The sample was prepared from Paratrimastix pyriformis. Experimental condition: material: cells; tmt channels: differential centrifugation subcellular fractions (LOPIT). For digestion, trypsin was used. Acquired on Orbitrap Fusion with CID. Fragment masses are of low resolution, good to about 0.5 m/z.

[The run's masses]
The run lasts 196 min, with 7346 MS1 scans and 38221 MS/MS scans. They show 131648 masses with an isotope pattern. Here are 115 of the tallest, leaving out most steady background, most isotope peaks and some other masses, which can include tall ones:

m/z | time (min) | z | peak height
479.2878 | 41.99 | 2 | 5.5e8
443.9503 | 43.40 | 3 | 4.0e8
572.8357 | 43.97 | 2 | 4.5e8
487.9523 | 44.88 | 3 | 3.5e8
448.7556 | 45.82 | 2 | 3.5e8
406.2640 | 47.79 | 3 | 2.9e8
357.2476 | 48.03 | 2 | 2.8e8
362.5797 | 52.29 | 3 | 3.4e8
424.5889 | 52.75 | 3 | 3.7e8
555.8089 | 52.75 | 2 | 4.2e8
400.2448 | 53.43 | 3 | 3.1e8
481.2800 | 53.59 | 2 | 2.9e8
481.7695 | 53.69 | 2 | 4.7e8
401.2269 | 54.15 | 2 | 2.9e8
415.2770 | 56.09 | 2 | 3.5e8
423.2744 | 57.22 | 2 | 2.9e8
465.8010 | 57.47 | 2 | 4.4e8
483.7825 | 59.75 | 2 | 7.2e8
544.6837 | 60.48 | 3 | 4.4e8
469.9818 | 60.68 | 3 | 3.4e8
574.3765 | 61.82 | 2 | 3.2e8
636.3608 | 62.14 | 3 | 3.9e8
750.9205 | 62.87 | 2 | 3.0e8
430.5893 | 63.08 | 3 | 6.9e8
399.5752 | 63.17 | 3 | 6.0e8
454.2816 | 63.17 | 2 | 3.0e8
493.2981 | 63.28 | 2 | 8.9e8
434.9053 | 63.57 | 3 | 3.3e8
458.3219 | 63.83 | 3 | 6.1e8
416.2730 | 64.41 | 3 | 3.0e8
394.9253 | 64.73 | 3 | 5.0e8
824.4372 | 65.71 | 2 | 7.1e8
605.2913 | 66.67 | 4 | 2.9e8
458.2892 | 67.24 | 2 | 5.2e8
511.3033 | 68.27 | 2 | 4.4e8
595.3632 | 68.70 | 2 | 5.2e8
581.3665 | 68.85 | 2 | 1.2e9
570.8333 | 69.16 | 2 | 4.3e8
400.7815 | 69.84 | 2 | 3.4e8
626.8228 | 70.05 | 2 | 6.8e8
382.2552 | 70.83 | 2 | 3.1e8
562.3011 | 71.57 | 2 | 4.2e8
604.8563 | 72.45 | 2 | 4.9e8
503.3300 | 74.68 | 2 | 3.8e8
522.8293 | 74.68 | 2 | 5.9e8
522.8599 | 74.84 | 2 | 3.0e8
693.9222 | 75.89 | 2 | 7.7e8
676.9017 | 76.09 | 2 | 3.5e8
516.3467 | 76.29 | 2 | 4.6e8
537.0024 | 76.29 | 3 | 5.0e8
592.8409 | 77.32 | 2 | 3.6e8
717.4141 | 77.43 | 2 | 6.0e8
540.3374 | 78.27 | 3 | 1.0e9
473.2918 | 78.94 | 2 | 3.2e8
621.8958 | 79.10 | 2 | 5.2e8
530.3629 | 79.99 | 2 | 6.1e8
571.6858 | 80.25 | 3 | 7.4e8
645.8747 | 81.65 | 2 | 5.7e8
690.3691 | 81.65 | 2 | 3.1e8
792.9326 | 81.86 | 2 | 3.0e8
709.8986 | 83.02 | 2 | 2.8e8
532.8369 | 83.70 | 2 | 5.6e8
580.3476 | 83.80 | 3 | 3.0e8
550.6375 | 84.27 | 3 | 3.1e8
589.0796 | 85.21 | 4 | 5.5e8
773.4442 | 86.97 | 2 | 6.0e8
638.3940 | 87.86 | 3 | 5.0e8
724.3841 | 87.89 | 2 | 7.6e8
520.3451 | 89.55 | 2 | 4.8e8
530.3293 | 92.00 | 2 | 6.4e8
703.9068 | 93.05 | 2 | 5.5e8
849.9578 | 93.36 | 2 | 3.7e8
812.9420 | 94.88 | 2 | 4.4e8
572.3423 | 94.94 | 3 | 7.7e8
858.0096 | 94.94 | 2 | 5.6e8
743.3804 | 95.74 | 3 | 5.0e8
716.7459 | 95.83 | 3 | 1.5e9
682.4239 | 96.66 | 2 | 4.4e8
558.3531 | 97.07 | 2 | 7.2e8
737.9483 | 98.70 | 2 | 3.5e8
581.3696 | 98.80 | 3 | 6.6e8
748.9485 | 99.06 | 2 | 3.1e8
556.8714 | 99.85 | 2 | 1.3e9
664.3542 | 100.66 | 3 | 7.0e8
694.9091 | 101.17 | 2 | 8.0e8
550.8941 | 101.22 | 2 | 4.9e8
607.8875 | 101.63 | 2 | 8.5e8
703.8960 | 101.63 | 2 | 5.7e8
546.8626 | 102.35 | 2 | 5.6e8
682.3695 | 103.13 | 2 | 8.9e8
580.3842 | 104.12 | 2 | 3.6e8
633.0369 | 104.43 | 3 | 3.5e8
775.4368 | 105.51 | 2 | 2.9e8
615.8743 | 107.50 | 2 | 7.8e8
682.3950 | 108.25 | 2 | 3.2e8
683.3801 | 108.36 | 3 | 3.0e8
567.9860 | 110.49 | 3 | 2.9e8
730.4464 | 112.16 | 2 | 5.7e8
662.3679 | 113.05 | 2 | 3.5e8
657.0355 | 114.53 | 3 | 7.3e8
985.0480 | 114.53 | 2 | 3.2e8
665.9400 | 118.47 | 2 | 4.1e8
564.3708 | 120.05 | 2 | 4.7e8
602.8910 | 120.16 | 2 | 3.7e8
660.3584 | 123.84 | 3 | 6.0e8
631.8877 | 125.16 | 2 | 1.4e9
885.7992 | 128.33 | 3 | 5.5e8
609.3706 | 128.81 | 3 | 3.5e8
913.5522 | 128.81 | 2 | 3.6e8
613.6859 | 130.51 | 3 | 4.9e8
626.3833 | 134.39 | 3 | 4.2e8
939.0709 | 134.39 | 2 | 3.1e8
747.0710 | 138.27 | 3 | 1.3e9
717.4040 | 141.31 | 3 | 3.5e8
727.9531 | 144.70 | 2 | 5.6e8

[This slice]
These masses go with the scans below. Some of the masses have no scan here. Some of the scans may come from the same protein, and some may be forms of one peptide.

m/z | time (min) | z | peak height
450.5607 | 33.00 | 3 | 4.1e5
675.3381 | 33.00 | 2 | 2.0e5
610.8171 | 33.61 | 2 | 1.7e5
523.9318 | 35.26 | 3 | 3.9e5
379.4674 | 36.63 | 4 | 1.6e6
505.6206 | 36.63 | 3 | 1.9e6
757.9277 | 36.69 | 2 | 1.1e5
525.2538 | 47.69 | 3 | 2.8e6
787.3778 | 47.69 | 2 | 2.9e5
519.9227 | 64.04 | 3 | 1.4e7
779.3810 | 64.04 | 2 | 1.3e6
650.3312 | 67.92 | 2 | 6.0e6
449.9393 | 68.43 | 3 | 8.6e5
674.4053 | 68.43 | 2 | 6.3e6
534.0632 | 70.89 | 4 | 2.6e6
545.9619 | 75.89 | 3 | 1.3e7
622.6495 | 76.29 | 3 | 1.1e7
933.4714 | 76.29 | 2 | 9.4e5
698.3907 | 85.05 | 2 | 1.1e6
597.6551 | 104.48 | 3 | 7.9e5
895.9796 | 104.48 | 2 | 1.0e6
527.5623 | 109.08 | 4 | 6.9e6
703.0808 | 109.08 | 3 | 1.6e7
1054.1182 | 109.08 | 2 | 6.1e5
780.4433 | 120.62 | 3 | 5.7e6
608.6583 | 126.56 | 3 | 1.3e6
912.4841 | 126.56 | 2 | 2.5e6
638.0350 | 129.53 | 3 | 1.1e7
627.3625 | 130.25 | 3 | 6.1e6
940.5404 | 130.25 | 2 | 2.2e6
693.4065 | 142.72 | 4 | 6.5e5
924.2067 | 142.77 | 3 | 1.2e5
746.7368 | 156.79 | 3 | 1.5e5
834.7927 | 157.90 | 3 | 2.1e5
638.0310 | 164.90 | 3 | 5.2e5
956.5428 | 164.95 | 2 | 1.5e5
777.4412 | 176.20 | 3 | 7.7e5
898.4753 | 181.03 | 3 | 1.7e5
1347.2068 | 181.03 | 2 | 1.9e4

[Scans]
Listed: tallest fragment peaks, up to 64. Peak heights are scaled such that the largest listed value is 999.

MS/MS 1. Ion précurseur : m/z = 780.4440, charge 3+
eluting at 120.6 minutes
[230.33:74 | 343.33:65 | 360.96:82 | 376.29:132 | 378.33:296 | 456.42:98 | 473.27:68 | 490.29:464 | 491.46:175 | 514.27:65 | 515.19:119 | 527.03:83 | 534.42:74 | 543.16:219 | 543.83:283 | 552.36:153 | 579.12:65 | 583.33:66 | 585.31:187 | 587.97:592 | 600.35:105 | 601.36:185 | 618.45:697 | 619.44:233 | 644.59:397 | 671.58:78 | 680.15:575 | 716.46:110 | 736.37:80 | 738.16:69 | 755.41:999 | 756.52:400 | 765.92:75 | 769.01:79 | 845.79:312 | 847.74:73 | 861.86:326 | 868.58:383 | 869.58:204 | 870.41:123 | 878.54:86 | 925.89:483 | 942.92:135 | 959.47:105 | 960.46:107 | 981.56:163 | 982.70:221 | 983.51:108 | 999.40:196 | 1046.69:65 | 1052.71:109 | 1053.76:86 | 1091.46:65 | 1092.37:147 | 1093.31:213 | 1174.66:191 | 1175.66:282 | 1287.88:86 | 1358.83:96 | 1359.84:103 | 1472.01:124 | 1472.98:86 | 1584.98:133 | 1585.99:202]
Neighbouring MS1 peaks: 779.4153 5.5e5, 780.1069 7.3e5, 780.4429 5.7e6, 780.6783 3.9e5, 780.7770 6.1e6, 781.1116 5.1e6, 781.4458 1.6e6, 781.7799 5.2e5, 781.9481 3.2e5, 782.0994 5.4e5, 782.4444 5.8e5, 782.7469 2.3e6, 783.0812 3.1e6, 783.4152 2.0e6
Call: (+229.16)-LIEMENSGALALLHQNK(+229.16)
Estimated confidence: confident, 99%
From: Cullin 1 (PAPYR_2292, A0ABQ8UQZ9)
Labelled peaks: 755.41 y4, 618.45 y3, 587.97 b9²⁺, 680.15 b11²⁺, 925.89 b15²⁺, 490.29 y2, 756.52 y4 M+1, 644.59 b10²⁺, 868.58 y5, 861.86 b14²⁺, 845.79 b5, 378.33 y4²⁺, 619.44 y3 M+1, 982.70 b16²⁺, 869.58 y5 M+1, 999.40 y16²⁺, 1174.66 b9, 585.31 b3, 601.36 y3-NH3, 491.46 y2 M+1, 981.56 y6, 552.36 b8²⁺, 942.92 y15²⁺, 1584.98 b13, 376.29 y1, 1472.01 b12, 716.46 b4, 1052.71 y7, 600.35 y3-H2O, 959.47 b6, 1359.84 b11 M+1, 456.42 b2, 1358.83 b11, 1287.88 b10, 1053.76 y7 M+1, 1472.98 b12 M+1, 527.03 y7²⁺, 736.37 b12²⁺, 473.27 y2-NH3, 583.33 y8²⁺, 579.12 b9-H2O²⁺, 1046.69 b7, 343.33 b1

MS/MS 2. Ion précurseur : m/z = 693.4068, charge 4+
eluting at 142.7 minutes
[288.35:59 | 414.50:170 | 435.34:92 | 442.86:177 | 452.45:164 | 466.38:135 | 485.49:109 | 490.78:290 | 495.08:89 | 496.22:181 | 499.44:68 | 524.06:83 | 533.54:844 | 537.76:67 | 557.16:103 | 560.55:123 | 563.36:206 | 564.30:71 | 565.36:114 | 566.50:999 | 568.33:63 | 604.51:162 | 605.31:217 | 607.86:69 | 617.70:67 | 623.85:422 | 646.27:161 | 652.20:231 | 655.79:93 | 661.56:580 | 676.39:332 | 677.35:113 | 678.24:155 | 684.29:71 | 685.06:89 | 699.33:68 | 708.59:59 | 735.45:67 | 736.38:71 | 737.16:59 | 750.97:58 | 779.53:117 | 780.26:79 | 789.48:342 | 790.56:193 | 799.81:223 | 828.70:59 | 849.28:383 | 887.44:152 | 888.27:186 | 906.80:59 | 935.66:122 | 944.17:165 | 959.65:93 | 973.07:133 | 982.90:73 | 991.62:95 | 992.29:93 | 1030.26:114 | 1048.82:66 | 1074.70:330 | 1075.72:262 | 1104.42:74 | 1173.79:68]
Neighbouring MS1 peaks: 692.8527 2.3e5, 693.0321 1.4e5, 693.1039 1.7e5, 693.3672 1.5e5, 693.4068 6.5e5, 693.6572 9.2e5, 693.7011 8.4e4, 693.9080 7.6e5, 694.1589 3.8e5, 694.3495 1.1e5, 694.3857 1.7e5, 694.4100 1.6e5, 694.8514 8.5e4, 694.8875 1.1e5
Call: (+229.16)-VHVFDGIK(+229.16)DQVN(+0.98)GIILQFIR
Estimated confidence: confident, 98%
From: Cullin 1 (PAPYR_2292, A0ABQ8UQZ9)
Labelled peaks: 566.50 b11³⁺, 533.54 b10³⁺, 661.56 b14³⁺, 623.85 b13³⁺, 849.28 b11²⁺, 789.48 y6, 676.39 y5, 1074.70 y9, 1075.72 y9 M+1, 799.81 b10²⁺, 563.36 y4, 790.56 y6 M+1, 442.86 b6²⁺, 414.50 b5²⁺, 944.17 y14²⁺, 678.24 b8²⁺, 887.44 y13²⁺, 466.38 b2, 973.07 y15²⁺, 565.36 b3, 1030.26 y16²⁺, 677.35 y5 M+1, 991.62 b14²⁺, 959.65 y8, 435.34 y3, 736.38 y17³⁺, 564.30 y4 M+1, 499.44 b7²⁺, 1173.79 y10, 735.45 b9²⁺, 537.76 y9²⁺, 906.80 b12²⁺, 288.35 y2

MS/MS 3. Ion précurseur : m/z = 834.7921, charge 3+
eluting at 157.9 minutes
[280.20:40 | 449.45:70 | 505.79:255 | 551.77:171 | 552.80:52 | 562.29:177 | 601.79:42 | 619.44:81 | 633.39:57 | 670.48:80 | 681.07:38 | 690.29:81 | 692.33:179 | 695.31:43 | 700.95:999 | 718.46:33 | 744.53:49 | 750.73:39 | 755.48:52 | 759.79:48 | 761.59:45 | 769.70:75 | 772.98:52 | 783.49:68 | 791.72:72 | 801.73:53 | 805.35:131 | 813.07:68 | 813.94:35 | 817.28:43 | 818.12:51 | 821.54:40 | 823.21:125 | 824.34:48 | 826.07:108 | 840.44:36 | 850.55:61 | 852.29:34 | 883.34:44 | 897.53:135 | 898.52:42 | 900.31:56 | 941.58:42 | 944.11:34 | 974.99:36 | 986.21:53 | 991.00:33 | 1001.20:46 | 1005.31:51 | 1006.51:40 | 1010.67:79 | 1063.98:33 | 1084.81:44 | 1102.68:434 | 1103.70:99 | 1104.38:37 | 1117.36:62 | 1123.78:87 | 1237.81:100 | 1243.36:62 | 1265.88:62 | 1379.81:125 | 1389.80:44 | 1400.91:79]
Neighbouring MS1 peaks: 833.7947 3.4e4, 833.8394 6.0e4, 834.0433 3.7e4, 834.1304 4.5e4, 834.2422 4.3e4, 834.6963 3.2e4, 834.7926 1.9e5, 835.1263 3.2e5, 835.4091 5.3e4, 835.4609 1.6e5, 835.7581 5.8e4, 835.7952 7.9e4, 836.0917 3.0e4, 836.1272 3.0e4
Call: (+229.16)-ETPLLNLINYPSLIC(+57.02)TNAAR
Estimated confidence: confident, 99%
From: Nicotinate phosphoribosyltransferase (PAPYR_260, A0ABQ8UV92)
Labelled peaks: 700.95 b10²⁺, 1102.68 y10, 505.79 b7²⁺, 692.33 y6, 551.77 y10²⁺, 897.53 b6, 805.35 y7, 1379.81 y12, 1237.81 b9, 1103.70 y10 M+1, 1123.78 b8, 690.29 y12²⁺, 619.44 b9²⁺, 670.48 b4, 1400.91 b10, 1010.67 b7, 783.49 b5, 633.39 y11²⁺, 986.21 b15²⁺, 898.52 b6 M+1

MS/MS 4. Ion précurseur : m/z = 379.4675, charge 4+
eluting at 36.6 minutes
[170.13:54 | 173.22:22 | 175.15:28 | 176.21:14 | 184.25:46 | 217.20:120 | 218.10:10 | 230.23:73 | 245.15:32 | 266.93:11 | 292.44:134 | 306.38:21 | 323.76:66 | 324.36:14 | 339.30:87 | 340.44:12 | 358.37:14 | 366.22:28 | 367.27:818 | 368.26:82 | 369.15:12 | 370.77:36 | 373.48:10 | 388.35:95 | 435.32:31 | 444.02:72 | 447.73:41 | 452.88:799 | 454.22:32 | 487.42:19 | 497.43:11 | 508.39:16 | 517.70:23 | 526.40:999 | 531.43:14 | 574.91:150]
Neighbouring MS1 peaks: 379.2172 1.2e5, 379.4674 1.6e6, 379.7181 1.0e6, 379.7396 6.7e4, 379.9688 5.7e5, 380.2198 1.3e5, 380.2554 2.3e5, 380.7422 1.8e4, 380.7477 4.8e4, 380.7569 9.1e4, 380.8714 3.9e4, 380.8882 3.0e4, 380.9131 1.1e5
Call: (+229.16)-HPFEENK(+229.16)R
Estimated confidence: confident, 99%
From: Nicotinate phosphoribosyltransferase (PAPYR_260, A0ABQ8UV92)
Labelled peaks: 526.40 y6²⁺, 367.27 b1, 452.88 y5²⁺, 574.91 y7²⁺, 388.35 y4²⁺, 339.30 a1, 368.26 b1 M+1, 323.76 y3²⁺, 184.25 b1²⁺, 370.77 b4²⁺, 435.32 b5²⁺, 175.15 y1, 306.38 b3²⁺

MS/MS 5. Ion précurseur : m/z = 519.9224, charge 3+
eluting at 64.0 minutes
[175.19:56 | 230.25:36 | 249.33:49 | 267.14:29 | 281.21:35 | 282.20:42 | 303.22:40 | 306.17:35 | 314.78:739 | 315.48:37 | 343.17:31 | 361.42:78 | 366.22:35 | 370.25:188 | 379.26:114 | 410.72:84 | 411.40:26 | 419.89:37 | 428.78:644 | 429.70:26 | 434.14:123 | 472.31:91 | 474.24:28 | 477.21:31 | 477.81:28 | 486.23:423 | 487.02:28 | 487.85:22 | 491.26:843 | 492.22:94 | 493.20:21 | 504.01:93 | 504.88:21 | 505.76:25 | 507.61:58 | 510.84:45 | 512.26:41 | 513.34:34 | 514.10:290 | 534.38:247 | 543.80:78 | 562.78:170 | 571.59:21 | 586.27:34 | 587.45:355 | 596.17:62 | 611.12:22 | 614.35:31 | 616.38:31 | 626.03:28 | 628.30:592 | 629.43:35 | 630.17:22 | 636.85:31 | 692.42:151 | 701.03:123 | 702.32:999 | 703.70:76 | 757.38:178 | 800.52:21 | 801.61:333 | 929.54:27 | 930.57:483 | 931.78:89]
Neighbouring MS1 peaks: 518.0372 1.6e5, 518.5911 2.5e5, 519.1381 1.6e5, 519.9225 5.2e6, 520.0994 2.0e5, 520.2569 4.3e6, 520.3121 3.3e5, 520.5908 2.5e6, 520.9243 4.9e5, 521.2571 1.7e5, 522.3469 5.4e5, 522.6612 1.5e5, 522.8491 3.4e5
Call: (+229.16)-LEDDVEHGMQR
Estimated confidence: confident, 99%
From: Cullin 1 (PAPYR_2292, A0ABQ8UQZ9)
Labelled peaks: 702.32 b4, 491.26 y4, 314.78 y5²⁺, 428.78 y7²⁺, 628.30 y5 or b9²⁺, 930.57 b6, 486.23 y8²⁺, 587.45 b3, 514.10 precursor-H2O³⁺, 534.38 b7²⁺, 370.25 y6-H2O²⁺, 757.38 y6, 562.78 b8²⁺, 692.42 b10²⁺, 434.14 y3, 379.26 y6²⁺, 492.22 y4 M+1, 472.31 b2, 543.80 y9²⁺, 175.19 y1, 303.22 y2, 474.24 y4-NH3

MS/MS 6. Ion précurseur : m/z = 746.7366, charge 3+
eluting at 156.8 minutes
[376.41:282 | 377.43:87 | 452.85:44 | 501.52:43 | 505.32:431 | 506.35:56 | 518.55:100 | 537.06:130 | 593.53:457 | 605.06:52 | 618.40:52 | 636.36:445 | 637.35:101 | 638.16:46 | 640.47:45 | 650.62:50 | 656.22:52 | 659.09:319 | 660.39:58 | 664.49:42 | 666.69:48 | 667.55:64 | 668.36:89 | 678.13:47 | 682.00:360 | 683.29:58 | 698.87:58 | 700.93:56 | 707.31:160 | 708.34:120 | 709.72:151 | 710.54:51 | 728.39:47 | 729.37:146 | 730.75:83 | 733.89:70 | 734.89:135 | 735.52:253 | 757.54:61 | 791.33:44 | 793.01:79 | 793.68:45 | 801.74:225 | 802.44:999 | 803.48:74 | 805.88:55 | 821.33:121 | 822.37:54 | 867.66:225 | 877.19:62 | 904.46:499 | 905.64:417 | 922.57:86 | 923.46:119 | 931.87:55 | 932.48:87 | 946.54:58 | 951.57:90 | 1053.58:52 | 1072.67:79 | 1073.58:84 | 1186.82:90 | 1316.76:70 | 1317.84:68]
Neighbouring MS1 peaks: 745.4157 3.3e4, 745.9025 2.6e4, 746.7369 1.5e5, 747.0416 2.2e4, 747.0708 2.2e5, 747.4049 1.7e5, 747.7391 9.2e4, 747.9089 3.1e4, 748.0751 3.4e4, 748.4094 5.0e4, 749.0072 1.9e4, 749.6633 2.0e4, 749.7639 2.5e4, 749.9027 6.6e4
Call: (+229.16)-FEDIGLPALMTNAMEK(+229.16)
Estimated confidence: confident, 99%
From: Cullin 1 (PAPYR_2292, A0ABQ8UQZ9)
Labelled peaks: 904.46 b6, 593.53 b9²⁺, 636.36 y3, 505.32 y2, 659.09 b10²⁺, 376.41 y1, 801.74 b13²⁺, 867.66 b14²⁺, 707.31 y4, 709.72 b11²⁺, 537.06 b8²⁺, 821.33 y5, 637.35 y3 M+1, 377.43 y1 M+1, 922.57 y6, 1072.67 b8, 793.01 b13-H2O²⁺, 1316.76 b10, 1317.84 b10 M+1, 757.54 b12-H2O²⁺, 822.37 y5 M+1, 1053.58 y7, 618.40 y3-H2O, 791.33 b5

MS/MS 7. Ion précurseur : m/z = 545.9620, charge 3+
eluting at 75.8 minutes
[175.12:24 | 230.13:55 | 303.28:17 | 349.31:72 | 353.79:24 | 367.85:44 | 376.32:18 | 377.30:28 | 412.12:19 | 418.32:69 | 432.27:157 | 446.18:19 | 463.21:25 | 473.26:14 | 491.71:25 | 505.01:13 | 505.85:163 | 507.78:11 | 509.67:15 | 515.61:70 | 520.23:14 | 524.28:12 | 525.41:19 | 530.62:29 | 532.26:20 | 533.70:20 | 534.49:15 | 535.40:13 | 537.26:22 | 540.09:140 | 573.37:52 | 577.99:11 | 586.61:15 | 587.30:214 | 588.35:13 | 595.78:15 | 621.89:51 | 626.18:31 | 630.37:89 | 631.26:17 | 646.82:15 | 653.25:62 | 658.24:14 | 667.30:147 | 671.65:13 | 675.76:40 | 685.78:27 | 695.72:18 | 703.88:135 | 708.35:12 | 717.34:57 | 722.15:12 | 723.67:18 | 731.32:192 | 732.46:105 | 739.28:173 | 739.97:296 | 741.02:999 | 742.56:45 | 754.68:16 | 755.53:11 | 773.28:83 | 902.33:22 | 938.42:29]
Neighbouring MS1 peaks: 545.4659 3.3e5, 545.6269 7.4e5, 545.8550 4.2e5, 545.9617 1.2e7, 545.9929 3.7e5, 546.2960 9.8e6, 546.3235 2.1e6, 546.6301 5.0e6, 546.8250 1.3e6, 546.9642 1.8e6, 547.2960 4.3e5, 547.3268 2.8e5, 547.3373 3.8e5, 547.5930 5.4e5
Call: (+229.16)-FK(+229.16)EFYC(+57.02)QR
Estimated confidence: confident, 99%
From: Cullin 1 (PAPYR_2292, A0ABQ8UQZ9)
Labelled peaks: 587.30 b5²⁺, 731.32 b7²⁺, 505.85 b4²⁺, 432.27 b3²⁺, 667.30 b6²⁺, 540.09 precursor-H2O³⁺, 630.37 y7²⁺, 773.28 y5, 349.31 a1, 367.85 b2²⁺, 626.18 y4, 377.30 b1, 463.21 y3, 175.12 y1, 902.33 y6

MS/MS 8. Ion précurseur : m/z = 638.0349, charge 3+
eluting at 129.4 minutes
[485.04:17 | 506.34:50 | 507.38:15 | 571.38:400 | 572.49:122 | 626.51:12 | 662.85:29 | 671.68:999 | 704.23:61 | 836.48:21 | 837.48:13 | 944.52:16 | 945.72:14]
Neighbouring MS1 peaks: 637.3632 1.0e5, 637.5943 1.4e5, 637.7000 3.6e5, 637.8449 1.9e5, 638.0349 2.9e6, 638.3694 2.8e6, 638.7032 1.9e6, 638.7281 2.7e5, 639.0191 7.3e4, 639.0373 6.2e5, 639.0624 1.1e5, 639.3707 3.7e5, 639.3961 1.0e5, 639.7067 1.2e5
Call: (+229.16)-LLDPSGRPILDLMSR
Estimated confidence: possible, 60%
Could also be: another sequence or form, possible, 40%
From: Nicotinate phosphoribosyltransferase (PAPYR_260, A0ABQ8UV92), if the peptide is right
Labelled peaks: 671.68 y12²⁺, 571.38 b3, 572.49 b3 M+1, 704.23 b11²⁺, 506.34 y4, 944.52 y8, 507.38 y4 M+1

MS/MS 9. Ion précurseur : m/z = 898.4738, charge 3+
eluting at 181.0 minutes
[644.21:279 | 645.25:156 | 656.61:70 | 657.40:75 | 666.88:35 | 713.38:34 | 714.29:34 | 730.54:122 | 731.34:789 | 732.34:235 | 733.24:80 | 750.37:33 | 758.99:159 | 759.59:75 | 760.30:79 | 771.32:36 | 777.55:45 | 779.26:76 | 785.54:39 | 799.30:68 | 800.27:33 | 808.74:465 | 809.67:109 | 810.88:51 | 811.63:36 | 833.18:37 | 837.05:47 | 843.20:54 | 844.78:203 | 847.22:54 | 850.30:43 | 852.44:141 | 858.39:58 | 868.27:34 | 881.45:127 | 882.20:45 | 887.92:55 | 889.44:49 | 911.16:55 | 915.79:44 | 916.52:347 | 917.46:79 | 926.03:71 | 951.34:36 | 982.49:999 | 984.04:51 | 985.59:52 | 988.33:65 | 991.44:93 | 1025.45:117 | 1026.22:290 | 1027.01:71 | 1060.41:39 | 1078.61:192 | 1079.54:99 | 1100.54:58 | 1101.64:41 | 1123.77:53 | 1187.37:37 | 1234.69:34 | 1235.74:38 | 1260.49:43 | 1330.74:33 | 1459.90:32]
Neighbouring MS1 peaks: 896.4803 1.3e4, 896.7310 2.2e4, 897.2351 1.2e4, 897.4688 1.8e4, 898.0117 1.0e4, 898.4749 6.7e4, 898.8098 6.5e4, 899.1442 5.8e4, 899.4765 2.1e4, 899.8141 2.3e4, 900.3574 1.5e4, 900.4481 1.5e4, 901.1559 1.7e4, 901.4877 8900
Call: (+229.16)-SLLDLSELTEEGVSFISPVDGTR
Estimated confidence: probable, 90%
From: Queuine tRNA-ribosyltransferase catalytic subunit 1 (PAPYR_5699, A0ABQ8UKM3)
Labelled peaks: 982.49 b16²⁺, 731.34 y7, 808.74 b13²⁺, 916.52 b15-H2O²⁺, 644.21 y6, 732.34 y7 M+1, 1078.61 y10, 758.99 b12²⁺, 645.25 y6 M+1, 852.44 b14²⁺, 730.54 b11²⁺, 1025.45 b17²⁺, 1079.54 y10 M+1, 991.44 y9, 1100.54 b8, 858.39 b6, 1101.64 b8 M+1, 771.32 b5, 1234.69 y12, 713.38 y7-H2O, 1330.74 b10, 1459.90 b11

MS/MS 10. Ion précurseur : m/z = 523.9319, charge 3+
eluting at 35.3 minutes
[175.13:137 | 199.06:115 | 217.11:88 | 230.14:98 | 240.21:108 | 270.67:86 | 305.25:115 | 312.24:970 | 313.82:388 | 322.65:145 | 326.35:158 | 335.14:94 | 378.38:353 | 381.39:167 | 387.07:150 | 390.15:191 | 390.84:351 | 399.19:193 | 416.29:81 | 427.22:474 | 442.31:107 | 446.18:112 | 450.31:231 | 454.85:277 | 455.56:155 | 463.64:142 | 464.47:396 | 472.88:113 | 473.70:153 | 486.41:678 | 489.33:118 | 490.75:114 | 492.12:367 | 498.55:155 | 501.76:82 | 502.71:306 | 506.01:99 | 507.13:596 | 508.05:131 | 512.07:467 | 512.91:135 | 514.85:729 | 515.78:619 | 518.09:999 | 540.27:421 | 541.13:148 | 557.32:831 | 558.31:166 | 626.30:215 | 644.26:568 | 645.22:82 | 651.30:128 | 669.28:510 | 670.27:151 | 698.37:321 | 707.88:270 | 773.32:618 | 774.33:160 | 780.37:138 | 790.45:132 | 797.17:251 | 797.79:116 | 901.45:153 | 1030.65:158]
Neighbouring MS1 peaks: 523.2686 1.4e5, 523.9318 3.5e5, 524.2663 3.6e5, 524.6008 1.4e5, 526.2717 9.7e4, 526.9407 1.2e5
Call: (+229.16)-AGQASEQEIDHR
Estimated confidence: confident, 99%
From: Cullin 1 (PAPYR_2292, A0ABQ8UQZ9)
Labelled peaks: 518.09 precursor-H2O³⁺, 312.24 y2, 557.32 b4, 486.41 b3, 773.32 b6, 507.13 y8²⁺, 644.26 b5, 669.28 y5, 427.22 y3, 540.27 y4, 378.38 b6-H2O²⁺, 698.37 b11²⁺, 797.17 y6, 626.30 b5-H2O or y11-H2O²⁺, 399.19 y6²⁺, 558.31 b4 M+1, 774.33 b6 M+1, 1030.65 b8, 901.45 b7, 670.27 y5 M+1, 387.07 b6²⁺, 541.13 y4 M+1, 463.64 y7²⁺, 175.13 y1, 651.30 y5-H2O, 442.31 b7-H2O²⁺, 335.14 y5²⁺, 645.22 b5 M+1

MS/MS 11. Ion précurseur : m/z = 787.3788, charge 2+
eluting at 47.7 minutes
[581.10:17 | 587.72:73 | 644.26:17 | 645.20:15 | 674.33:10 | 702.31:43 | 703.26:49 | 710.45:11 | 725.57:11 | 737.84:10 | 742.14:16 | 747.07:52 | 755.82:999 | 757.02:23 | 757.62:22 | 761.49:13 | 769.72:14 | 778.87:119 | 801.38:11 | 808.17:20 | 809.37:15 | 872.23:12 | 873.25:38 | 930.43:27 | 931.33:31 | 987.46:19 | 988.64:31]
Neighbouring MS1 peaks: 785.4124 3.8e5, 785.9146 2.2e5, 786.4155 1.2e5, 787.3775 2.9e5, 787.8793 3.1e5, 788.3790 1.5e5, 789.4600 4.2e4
Call: (+229.16)-LEDDVEHGM(+15.99)QR
Estimated confidence: probable, 90%
From: Cullin 1 (PAPYR_2292, A0ABQ8UQZ9)
Labelled peaks: 702.31 b4, 930.43 b6

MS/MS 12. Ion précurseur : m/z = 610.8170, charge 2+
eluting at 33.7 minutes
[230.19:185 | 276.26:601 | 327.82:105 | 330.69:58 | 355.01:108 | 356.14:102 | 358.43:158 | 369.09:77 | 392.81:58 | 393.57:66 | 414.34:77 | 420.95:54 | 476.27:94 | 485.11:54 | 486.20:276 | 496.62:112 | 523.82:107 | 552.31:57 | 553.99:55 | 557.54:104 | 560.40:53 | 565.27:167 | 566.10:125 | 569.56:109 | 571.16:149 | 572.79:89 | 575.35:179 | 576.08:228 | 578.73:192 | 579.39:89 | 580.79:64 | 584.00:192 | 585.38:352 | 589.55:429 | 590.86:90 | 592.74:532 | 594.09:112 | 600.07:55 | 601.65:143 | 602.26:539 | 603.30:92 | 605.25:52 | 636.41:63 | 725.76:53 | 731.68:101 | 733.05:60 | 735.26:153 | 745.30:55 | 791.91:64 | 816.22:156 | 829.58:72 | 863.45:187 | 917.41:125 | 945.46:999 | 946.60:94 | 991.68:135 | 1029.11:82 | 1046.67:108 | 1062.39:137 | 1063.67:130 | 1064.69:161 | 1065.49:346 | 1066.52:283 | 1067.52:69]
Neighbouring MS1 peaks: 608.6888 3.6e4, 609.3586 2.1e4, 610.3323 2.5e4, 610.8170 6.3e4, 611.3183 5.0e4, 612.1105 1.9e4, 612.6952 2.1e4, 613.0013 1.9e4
Call: (+229.16)-QQVC(+57.02)AETR
Estimated confidence: confident, 99%
From: Cullin 1 (PAPYR_2292, A0ABQ8UQZ9)
Labelled peaks: 945.46 b6, 276.26 y2, 602.26 precursor-H2O²⁺, 585.38 b3, 486.20 b2, 863.45 y7, 358.43 b1, 735.26 y6, 1046.67 b7, 557.54 a3, 476.27 y4, 946.60 b6 M+1, 636.41 y5, 745.30 b4

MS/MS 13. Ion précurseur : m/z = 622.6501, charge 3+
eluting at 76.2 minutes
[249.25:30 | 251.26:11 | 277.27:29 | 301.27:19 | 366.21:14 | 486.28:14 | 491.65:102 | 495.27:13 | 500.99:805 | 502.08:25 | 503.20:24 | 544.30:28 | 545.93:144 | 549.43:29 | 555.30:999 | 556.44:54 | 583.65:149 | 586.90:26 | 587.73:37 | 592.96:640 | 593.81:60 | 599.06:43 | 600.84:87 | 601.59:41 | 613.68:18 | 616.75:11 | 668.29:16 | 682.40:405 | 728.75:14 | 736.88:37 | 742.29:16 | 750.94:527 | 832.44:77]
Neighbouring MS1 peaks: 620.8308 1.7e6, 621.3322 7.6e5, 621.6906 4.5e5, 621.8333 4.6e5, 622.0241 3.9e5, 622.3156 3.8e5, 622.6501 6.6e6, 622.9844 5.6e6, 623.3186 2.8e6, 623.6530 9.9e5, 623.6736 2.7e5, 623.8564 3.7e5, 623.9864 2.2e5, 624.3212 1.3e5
Call: (+229.16)-RDETNQNLYHYLA
Estimated confidence: confident, 99%
From: Cullin 1 (PAPYR_2292, A0ABQ8UQZ9)
Labelled peaks: 555.30 b11³⁺, 500.99 b10³⁺, 592.96 b12³⁺, 750.94 b10²⁺, 682.40 b9²⁺, 600.84 b8²⁺, 832.44 b11²⁺, 544.30 b7²⁺

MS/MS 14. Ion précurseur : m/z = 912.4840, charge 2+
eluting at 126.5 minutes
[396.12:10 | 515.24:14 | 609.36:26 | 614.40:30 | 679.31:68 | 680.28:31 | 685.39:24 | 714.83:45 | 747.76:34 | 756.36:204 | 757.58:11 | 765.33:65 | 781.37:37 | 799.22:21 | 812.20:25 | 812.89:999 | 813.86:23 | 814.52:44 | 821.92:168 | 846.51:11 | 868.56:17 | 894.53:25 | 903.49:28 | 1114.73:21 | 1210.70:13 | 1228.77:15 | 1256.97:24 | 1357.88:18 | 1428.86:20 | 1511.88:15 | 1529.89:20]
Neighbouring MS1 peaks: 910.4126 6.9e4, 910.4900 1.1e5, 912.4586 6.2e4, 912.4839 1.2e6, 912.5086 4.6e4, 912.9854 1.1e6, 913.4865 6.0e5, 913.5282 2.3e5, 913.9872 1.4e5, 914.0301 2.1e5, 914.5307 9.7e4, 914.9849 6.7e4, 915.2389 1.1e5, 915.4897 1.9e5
Call: (+229.16)-ATIVASNDLNEATIY
Estimated confidence: probable, 90%
From: Nicotinate phosphoribosyltransferase (PAPYR_260, A0ABQ8UV92)
Labelled peaks: 614.40 b4, 903.49 precursor-H2O²⁺, 685.39 b5, 1114.73 b9, 1529.89 b13, 1428.86 b12, 1357.88 b11, 868.56 b7-H2O, 1511.88 b13-H2O, 1228.77 b10

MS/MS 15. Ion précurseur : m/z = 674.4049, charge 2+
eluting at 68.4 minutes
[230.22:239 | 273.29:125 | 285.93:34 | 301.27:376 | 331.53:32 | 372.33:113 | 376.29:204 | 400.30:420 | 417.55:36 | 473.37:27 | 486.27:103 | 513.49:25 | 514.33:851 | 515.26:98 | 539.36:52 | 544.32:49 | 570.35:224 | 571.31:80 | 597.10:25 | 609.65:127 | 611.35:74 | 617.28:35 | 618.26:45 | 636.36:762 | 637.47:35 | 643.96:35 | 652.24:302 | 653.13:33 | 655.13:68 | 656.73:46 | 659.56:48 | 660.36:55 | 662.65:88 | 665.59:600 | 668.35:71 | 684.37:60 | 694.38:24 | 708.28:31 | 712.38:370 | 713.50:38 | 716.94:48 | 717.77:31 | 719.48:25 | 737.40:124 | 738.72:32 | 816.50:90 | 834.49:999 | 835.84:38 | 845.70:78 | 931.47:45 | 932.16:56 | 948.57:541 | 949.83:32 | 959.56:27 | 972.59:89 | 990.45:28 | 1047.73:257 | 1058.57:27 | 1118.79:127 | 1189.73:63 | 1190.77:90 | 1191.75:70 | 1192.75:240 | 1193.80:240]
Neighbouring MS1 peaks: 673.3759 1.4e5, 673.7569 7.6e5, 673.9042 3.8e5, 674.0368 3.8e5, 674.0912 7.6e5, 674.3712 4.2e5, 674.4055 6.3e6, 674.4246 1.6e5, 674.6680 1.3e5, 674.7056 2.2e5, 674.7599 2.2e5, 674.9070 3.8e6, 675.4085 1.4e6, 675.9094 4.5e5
Call: (+229.16)-AVNPTPYK(+229.16)
Estimated confidence: confident, 99%
From: Nicotinate phosphoribosyltransferase (PAPYR_260, A0ABQ8UV92)
Labelled peaks: 834.49 y5, 514.33 b3, 636.36 y3, 665.59 precursor-H2O²⁺, 948.57 y6, 400.30 b2, 301.27 b1, 712.38 b5, 1047.73 y7, 376.29 y1, 273.29 a1, 737.40 y4, 372.33 a2, 486.27 a3, 515.26 b3 M+1, 816.50 y5-H2O, 972.59 b7, 611.35 b4, 539.36 y2, 931.47 y6-NH3, 713.50 b5 M+1, 637.47 y3 M+1, 719.48 y4-H2O, 694.38 b5-H2O

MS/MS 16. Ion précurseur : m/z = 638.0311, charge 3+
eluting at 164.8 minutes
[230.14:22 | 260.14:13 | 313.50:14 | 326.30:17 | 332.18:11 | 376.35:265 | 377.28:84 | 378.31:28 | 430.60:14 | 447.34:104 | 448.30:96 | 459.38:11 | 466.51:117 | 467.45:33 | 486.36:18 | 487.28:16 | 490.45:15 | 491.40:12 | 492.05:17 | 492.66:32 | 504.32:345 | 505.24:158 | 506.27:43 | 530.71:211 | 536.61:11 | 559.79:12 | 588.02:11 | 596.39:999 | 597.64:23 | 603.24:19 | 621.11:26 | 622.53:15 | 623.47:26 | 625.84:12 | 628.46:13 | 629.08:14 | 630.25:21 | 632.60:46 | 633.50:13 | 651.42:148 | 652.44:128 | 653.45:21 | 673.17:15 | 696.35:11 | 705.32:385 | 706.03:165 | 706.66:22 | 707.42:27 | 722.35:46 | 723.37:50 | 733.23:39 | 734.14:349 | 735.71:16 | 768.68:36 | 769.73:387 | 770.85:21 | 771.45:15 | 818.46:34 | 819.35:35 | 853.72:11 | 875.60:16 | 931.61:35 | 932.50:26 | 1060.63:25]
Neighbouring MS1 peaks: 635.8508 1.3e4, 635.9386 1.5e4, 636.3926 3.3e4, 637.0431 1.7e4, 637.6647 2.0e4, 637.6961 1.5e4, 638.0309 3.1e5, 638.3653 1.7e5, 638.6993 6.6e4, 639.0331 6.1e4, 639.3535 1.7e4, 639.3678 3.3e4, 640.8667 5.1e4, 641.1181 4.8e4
Call: (+229.16)-LFQEAIQMAFGAK(+229.16)
Estimated confidence: confident, 99%
From: Rabl2a protein (PAPYR_4185, A0ABQ8ULU1)
Labelled peaks: 705.32 b10²⁺, 504.32 y3, 376.35 y1, 530.71 b7²⁺, 505.24 y3 M+1, 651.42 y4, 466.51 b6²⁺, 447.34 y2, 377.28 y1 M+1, 722.35 y5, 931.61 b6, 818.46 b5, 932.50 b6 M+1

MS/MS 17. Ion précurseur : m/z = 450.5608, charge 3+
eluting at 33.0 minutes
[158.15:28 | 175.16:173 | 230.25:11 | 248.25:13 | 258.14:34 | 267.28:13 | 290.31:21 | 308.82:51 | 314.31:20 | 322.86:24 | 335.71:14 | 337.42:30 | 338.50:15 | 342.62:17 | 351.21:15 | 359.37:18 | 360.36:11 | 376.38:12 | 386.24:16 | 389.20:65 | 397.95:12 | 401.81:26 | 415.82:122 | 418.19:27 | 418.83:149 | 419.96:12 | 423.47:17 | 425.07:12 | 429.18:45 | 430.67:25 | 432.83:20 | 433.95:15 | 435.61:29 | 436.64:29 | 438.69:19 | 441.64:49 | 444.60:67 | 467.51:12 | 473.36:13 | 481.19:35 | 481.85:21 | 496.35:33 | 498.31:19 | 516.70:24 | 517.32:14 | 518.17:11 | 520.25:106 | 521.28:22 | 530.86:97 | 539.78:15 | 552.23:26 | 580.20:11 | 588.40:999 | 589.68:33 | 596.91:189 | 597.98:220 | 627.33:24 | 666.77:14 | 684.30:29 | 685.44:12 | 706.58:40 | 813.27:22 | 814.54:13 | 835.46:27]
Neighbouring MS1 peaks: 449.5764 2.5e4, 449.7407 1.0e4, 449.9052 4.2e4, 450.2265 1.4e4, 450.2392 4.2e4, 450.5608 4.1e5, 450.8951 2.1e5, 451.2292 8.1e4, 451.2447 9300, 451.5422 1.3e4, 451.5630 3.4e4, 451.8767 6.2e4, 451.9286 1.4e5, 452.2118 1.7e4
Call: (+229.16)-EREGEMVDR
Estimated confidence: confident, 99%
From: Cullin 1 (PAPYR_2292, A0ABQ8UQZ9)
Labelled peaks: 588.40 b8²⁺, 175.16 y1, 415.82 b5²⁺, 520.25 y4, 530.86 b7²⁺, 389.20 y3, 481.19 b6²⁺, 496.35 y8²⁺, 158.15 y1-NH3, 418.19 y7²⁺, 835.46 y7, 322.86 b3²⁺, 627.33 b3-NH3, 521.28 y4 M+1, 290.31 y2

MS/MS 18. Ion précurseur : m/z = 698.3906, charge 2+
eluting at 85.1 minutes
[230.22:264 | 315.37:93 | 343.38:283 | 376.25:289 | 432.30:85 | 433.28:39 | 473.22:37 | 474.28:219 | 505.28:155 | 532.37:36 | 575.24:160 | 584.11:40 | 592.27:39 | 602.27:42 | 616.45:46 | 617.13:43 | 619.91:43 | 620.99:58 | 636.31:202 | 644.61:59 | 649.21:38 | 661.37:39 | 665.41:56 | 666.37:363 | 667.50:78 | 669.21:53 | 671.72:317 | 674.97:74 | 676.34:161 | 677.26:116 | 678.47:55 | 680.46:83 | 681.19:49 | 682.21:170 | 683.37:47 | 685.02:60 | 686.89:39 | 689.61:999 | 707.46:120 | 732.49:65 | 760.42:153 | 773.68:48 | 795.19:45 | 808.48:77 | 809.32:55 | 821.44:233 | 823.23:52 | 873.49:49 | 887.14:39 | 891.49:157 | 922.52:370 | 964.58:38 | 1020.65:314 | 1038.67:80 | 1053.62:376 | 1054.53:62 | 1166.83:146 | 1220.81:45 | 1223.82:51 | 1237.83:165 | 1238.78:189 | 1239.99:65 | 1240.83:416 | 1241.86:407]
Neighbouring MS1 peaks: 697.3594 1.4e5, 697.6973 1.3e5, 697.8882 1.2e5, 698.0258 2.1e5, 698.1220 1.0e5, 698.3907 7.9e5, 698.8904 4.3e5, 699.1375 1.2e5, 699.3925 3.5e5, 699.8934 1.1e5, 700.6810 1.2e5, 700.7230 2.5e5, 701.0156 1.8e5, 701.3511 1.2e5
Relative to scan 6, this peptide measures about 842.42 Da lighter. The peaks in common include that scan's y1, y2, y3, y4, y5, y6 and y7. Moved by the same mass: that scan's b10 to 474.28 (b2 here).
Call: (+229.16)-LMTNAMEK(+229.16)
Estimated confidence: confident, 99%
From: Cullin 1 (PAPYR_2292, A0ABQ8UQZ9)
Labelled peaks: 689.61 precursor-H2O²⁺, 1053.62 y7, 922.52 y6, 1020.65 b7, 376.25 y1, 343.38 b1, 821.44 y5, 474.28 b2, 636.31 y3, 575.24 b3, 891.49 b6, 505.28 y2, 760.42 b5, 707.46 y4, 315.37 a1, 732.49 a5, 1054.53 y7 M+1, 873.49 b6-H2O, 661.37 a4

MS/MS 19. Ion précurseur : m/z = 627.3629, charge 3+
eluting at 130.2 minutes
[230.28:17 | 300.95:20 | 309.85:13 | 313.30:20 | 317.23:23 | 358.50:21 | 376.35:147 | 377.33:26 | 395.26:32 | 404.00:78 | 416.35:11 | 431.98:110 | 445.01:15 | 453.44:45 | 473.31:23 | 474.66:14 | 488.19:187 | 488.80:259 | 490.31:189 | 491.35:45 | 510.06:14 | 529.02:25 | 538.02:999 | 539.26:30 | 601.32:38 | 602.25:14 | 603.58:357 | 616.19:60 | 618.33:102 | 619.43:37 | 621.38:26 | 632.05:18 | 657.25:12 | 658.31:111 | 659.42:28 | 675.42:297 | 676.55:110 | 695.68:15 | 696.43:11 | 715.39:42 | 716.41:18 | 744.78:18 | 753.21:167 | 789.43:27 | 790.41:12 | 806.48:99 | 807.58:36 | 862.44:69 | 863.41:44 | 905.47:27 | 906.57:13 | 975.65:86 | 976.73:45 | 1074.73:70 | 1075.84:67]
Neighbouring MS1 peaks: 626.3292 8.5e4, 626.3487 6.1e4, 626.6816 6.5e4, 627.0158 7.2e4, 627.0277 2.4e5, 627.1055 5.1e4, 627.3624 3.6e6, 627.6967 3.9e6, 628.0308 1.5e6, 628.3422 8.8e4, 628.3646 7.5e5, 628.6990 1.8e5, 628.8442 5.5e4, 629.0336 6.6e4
Call: (+229.16)-SAVEVFIVMGQNK(+229.16)
Estimated confidence: confident, 99%
From: Cullin 1 (PAPYR_2292, A0ABQ8UQZ9)
Labelled peaks: 538.02 b8²⁺, 603.58 b9²⁺, 675.42 y4, 490.31 y2, 488.19 b7²⁺, 753.21 b12²⁺, 376.35 y1, 658.31 y4-NH3, 431.98 b6²⁺, 676.55 y4 M+1, 618.33 y3, 806.48 y5, 975.65 b7, 1074.73 b8, 862.44 b6, 616.19 b4, 453.44 y6²⁺, 976.73 b7 M+1, 491.35 y2 M+1, 863.41 b6 M+1, 715.39 b5, 601.32 y3-NH3, 619.43 y3 M+1, 807.58 y5 M+1, 659.42 y4-NH3 M+1, 905.47 y6, 789.43 y5-NH3, 377.33 y1 M+1, 529.02 b8-H2O²⁺, 317.23 b1, 473.31 y2-NH3, 716.41 b5 M+1, 602.25 y3-NH3 M+1, 906.57 y6 M+1, 790.41 y5-NH3 M+1

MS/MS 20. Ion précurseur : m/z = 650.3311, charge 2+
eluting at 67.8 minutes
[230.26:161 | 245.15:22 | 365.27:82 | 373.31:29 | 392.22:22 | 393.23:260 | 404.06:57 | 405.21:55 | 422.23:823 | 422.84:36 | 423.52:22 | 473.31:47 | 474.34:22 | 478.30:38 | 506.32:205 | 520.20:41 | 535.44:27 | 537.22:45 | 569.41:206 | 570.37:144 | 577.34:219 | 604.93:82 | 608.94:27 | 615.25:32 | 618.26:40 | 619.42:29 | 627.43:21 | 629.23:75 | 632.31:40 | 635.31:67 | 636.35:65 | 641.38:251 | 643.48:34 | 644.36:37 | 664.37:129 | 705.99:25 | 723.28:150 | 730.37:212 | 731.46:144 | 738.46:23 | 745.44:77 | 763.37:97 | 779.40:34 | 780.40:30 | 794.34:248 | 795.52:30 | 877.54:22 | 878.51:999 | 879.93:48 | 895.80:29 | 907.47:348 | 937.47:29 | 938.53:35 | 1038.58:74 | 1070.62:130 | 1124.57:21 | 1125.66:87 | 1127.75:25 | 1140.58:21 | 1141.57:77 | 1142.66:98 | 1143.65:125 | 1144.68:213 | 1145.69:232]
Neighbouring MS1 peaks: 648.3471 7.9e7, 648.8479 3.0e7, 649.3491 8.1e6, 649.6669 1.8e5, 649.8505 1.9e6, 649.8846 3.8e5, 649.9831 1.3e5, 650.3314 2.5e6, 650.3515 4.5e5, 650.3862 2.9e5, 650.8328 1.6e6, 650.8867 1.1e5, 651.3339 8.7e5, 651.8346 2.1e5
Call: (+229.16)-YLASVDC(+57.02)SR
Estimated confidence: confident, 99%
From: Nicotinate phosphoribosyltransferase (PAPYR_260, A0ABQ8UV92)
Labelled peaks: 878.51 b6, 422.23 y3, 907.47 y8, 393.23 b1, 641.38 precursor-H2O²⁺, 794.34 y7, 577.34 b3, 506.32 b2, 723.28 y6, 664.37 b4, 763.37 b5, 1125.66 b8, 365.27 a1, 745.44 b5-H2O, 1038.58 b7, 537.22 y4, 520.20 y4-NH3, 618.26 y5-H2O, 478.30 a2, 795.52 y7 M+1, 245.15 y2-NH3

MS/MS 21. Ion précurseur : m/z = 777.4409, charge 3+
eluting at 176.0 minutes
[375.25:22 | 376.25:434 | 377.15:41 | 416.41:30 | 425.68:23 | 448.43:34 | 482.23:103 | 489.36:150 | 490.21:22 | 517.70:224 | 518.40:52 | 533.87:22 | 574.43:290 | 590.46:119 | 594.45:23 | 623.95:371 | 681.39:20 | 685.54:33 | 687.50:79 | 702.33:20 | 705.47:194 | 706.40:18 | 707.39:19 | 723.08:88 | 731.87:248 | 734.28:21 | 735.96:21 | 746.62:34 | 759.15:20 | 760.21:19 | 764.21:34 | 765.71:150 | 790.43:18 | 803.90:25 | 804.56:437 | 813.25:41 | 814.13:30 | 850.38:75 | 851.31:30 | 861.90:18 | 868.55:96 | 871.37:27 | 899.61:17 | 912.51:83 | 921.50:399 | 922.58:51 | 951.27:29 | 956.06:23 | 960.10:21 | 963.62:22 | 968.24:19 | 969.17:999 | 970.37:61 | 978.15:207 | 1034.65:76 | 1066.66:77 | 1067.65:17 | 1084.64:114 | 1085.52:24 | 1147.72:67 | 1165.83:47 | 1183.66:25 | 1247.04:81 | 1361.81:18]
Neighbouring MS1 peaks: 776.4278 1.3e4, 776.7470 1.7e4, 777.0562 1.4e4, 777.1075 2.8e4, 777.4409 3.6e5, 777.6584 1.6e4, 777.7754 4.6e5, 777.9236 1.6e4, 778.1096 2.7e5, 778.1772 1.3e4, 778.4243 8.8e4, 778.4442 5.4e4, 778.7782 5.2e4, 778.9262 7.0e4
Call: (+229.16)-AFPGTFLALVDTYDTLK(+229.16)
Estimated confidence: confident, 99%
From: Nicotinate phosphoribosyltransferase (PAPYR_260, A0ABQ8UV92)
Labelled peaks: 969.17 b16-H2O²⁺, 804.56 b13-H2O²⁺, 376.25 y1, 921.50 b15²⁺, 623.95 b10²⁺, 574.43 b9²⁺ or a4, 731.87 b12²⁺, 517.70 b8²⁺, 978.15 b16²⁺, 705.47 y4, 489.36 y2, 590.46 y3, 1084.64 y7, 482.23 b7²⁺, 868.55 y5, 723.08 b12-H2O²⁺, 912.51 b15-H2O²⁺, 687.50 y4-H2O, 1066.66 y7-H2O, 1034.65 b8, 1147.72 b9, 377.15 y1 M+1, 448.43 b2, 1183.66 y8, 1085.52 y7 M+1, 490.21 y2 M+1, 963.62 b7, 681.39 b11²⁺, 1361.81 b11, 706.40 y4 M+1, 1067.65 y7-H2O M+1

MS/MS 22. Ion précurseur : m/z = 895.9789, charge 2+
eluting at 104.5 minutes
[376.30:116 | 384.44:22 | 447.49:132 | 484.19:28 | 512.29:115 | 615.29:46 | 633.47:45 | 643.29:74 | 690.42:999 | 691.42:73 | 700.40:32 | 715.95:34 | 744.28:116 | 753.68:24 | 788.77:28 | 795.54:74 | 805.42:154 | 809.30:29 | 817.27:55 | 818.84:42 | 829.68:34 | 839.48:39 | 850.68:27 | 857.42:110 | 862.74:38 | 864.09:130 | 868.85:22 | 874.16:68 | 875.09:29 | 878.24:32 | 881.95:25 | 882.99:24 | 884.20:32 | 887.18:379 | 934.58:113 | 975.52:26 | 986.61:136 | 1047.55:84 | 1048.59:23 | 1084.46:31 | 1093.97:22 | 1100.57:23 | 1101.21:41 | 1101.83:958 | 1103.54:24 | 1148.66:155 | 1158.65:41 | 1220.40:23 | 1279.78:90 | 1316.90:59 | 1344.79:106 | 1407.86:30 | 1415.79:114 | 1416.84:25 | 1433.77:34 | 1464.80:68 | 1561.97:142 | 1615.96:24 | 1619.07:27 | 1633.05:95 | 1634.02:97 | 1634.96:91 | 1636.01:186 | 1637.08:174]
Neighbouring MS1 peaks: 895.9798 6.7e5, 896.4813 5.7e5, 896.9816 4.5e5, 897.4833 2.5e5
Call: (+229.16)-PGQMTLEDGWAK(+229.16)
Estimated confidence: confident, 99%
From: Cullin 1 (PAPYR_2292, A0ABQ8UQZ9)
Labelled peaks: 690.42 y4, 1101.83 b8, 887.18 precursor-H2O²⁺, 1148.66 y8, 805.42 y5, 986.61 b7, 447.49 y2, 744.28 b5, 376.30 y1, 512.29 b3, 1415.79 b11, 934.58 y6, 857.42 b6, 1344.79 b10, 1279.78 y9, 1047.55 y7, 643.29 b4, 691.42 y4 M+1, 1464.80 y11, 633.47 y3, 1158.65 b9, 839.48 b6-H2O, 1084.46 b8-NH3, 1407.86 y10, 484.19 a3, 1416.84 b11 M+1, 1048.59 y7 M+1, 384.44 b2

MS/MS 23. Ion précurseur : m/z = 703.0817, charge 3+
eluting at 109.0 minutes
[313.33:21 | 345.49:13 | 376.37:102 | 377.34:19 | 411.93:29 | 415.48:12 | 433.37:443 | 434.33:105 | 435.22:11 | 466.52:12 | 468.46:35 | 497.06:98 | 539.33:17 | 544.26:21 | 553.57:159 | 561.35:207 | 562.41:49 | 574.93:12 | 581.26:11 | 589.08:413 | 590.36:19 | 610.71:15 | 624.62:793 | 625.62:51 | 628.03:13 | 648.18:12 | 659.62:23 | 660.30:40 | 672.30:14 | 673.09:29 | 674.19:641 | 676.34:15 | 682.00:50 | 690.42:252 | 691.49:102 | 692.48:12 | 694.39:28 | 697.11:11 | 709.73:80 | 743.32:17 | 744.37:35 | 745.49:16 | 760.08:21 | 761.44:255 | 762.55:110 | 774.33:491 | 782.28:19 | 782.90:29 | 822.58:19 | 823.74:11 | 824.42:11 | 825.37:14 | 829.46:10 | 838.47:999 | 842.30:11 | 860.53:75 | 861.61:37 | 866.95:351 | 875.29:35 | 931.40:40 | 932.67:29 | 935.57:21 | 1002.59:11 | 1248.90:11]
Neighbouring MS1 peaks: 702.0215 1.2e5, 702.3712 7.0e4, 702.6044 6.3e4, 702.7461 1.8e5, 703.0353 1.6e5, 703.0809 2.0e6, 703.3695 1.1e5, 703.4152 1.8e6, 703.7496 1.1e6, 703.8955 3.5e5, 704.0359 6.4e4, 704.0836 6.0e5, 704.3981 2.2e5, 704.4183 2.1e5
Call: (+229.16)-DHVIQIGLAAVAEQGK(+229.16)
Estimated confidence: confident, 99%
From: Cullin 1 (PAPYR_2292, A0ABQ8UQZ9)
Labelled peaks: 838.47 b14²⁺, 624.62 b10²⁺, 674.19 b11²⁺, 774.33 b13²⁺, 433.37 y2, 589.08 b9²⁺, 866.95 b15²⁺, 761.44 y5, 690.42 y4, 561.35 y3, 553.57 b8²⁺, 762.55 y5 M+1, 434.33 y2 M+1, 691.49 y4 M+1, 376.37 y1, 497.06 b7²⁺, 709.73 b12²⁺, 860.53 y6, 562.41 y3 M+1, 861.61 y6 M+1, 744.37 y5-NH3, 468.46 b6²⁺, 411.93 b5²⁺, 694.39 b4, 935.57 b6, 377.34 y1 M+1, 745.49 y5-NH3 M+1, 1002.59 y8

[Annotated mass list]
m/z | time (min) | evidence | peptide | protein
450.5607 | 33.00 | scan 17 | (+229.16)-EREGEMVDR | Cullin 1 (A0ABQ8UQZ9)
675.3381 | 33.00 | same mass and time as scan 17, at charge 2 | (+229.16)-EREGEMVDR | Cullin 1 (A0ABQ8UQZ9)
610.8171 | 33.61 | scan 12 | (+229.16)-QQVC(+57.02)AETR | Cullin 1 (A0ABQ8UQZ9)
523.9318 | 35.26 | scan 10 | (+229.16)-AGQASEQEIDHR | Cullin 1 (A0ABQ8UQZ9)
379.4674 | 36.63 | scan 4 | (+229.16)-HPFEENK(+229.16)R | Nicotinate phosphoribosyltransferase (A0ABQ8UV92)
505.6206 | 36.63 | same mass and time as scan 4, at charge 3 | (+229.16)-HPFEENK(+229.16)R | Nicotinate phosphoribosyltransferase (A0ABQ8UV92)
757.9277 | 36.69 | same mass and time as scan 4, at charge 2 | (+229.16)-HPFEENK(+229.16)R | Nicotinate phosphoribosyltransferase (A0ABQ8UV92)
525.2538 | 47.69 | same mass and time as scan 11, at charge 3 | (+229.16)-LEDDVEHGM(+15.99)QR | Cullin 1 (A0ABQ8UQZ9)
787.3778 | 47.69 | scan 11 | (+229.16)-LEDDVEHGM(+15.99)QR | Cullin 1 (A0ABQ8UQZ9)
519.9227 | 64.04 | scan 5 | (+229.16)-LEDDVEHGMQR | Cullin 1 (A0ABQ8UQZ9)
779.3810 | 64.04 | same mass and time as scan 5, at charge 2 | (+229.16)-LEDDVEHGMQR | Cullin 1 (A0ABQ8UQZ9)
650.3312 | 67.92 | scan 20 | (+229.16)-YLASVDC(+57.02)SR | Nicotinate phosphoribosyltransferase (A0ABQ8UV92)
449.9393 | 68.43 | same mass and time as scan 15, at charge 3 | (+229.16)-AVNPTPYK(+229.16) | Nicotinate phosphoribosyltransferase (A0ABQ8UV92)
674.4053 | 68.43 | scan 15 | (+229.16)-AVNPTPYK(+229.16) | Nicotinate phosphoribosyltransferase (A0ABQ8UV92)
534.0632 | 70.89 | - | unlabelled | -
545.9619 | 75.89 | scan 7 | (+229.16)-FK(+229.16)EFYC(+57.02)QR | Cullin 1 (A0ABQ8UQZ9)
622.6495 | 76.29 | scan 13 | (+229.16)-RDETNQNLYHYLA | Cullin 1 (A0ABQ8UQZ9)
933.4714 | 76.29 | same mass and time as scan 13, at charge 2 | (+229.16)-RDETNQNLYHYLA | Cullin 1 (A0ABQ8UQZ9)
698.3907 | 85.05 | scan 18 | (+229.16)-LMTNAMEK(+229.16) | Cullin 1 (A0ABQ8UQZ9)
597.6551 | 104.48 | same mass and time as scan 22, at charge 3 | (+229.16)-PGQMTLEDGWAK(+229.16) | Cullin 1 (A0ABQ8UQZ9)
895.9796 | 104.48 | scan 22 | (+229.16)-PGQMTLEDGWAK(+229.16) | Cullin 1 (A0ABQ8UQZ9)
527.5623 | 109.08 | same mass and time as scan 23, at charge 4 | (+229.16)-DHVIQIGLAAVAEQGK(+229.16) | Cullin 1 (A0ABQ8UQZ9)
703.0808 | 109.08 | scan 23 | (+229.16)-DHVIQIGLAAVAEQGK(+229.16) | Cullin 1 (A0ABQ8UQZ9)
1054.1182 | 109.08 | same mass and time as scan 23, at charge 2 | (+229.16)-DHVIQIGLAAVAEQGK(+229.16) | Cullin 1 (A0ABQ8UQZ9)
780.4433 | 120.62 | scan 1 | (+229.16)-LIEMENSGALALLHQNK(+229.16) | Cullin 1 (A0ABQ8UQZ9)
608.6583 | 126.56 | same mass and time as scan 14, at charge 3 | (+229.16)-ATIVASNDLNEATIY | Nicotinate phosphoribosyltransferase (A0ABQ8UV92)
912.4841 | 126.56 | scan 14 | (+229.16)-ATIVASNDLNEATIY | Nicotinate phosphoribosyltransferase (A0ABQ8UV92)
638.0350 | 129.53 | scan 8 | (+229.16)-LLDPSGRPILDLMSR (uncertain) | Nicotinate phosphoribosyltransferase (A0ABQ8UV92), if the peptide is right
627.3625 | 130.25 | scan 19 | (+229.16)-SAVEVFIVMGQNK(+229.16) | Cullin 1 (A0ABQ8UQZ9)
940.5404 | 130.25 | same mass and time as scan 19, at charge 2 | (+229.16)-SAVEVFIVMGQNK(+229.16) | Cullin 1 (A0ABQ8UQZ9)
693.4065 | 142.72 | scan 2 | (+229.16)-VHVFDGIK(+229.16)DQVN(+0.98)GIILQFIR | Cullin 1 (A0ABQ8UQZ9)
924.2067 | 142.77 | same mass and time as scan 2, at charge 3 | (+229.16)-VHVFDGIK(+229.16)DQVN(+0.98)GIILQFIR | Cullin 1 (A0ABQ8UQZ9)
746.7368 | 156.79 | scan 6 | (+229.16)-FEDIGLPALMTNAMEK(+229.16) | Cullin 1 (A0ABQ8UQZ9)
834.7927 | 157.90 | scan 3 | (+229.16)-ETPLLNLINYPSLIC(+57.02)TNAAR | Nicotinate phosphoribosyltransferase (A0ABQ8UV92)
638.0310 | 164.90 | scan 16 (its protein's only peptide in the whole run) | (+229.16)-LFQEAIQMAFGAK(+229.16) | Rabl2a protein (A0ABQ8ULU1) (rests on one peptide)
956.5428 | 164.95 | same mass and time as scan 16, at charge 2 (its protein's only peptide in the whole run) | (+229.16)-LFQEAIQMAFGAK(+229.16) | Rabl2a protein (A0ABQ8ULU1) (rests on one peptide)
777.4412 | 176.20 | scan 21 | (+229.16)-AFPGTFLALVDTYDTLK(+229.16) | Nicotinate phosphoribosyltransferase (A0ABQ8UV92)
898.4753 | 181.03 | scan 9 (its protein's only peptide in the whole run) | (+229.16)-SLLDLSELTEEGVSFISPVDGTR | Queuine tRNA-ribosyltransferase catalytic subunit 1 (A0ABQ8UKM3) (rests on one peptide)
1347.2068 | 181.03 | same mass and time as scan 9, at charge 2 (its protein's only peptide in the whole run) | (+229.16)-SLLDLSELTEEGVSFISPVDGTR | Queuine tRNA-ribosyltransferase catalytic subunit 1 (A0ABQ8UKM3) (rests on one peptide)

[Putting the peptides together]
- Scans 1, 2, 5, 6, 7, 10, 11, 12, 13, 17, 18, 19, 22 and 23: 13 peptides of Cullin 1 (PAPYR_2292, A0ABQ8UQZ9). These scans cover residues 49-60, 68-78, 192-211, 213-221, 226-238, 317-333, 362-377, 448-459, 566-589, 641-648 and 778-790 of its 790 residues.
- Scans 3, 4, 14, 15, 20 and 21: 6 peptides of Nicotinate phosphoribosyltransferase (PAPYR_260, A0ABQ8UV92). These scans cover residues 94-102, 134-153, 271-287, 343-357, 452-459 and 507-514 of its 539 residues. Scan 8 may belong here too.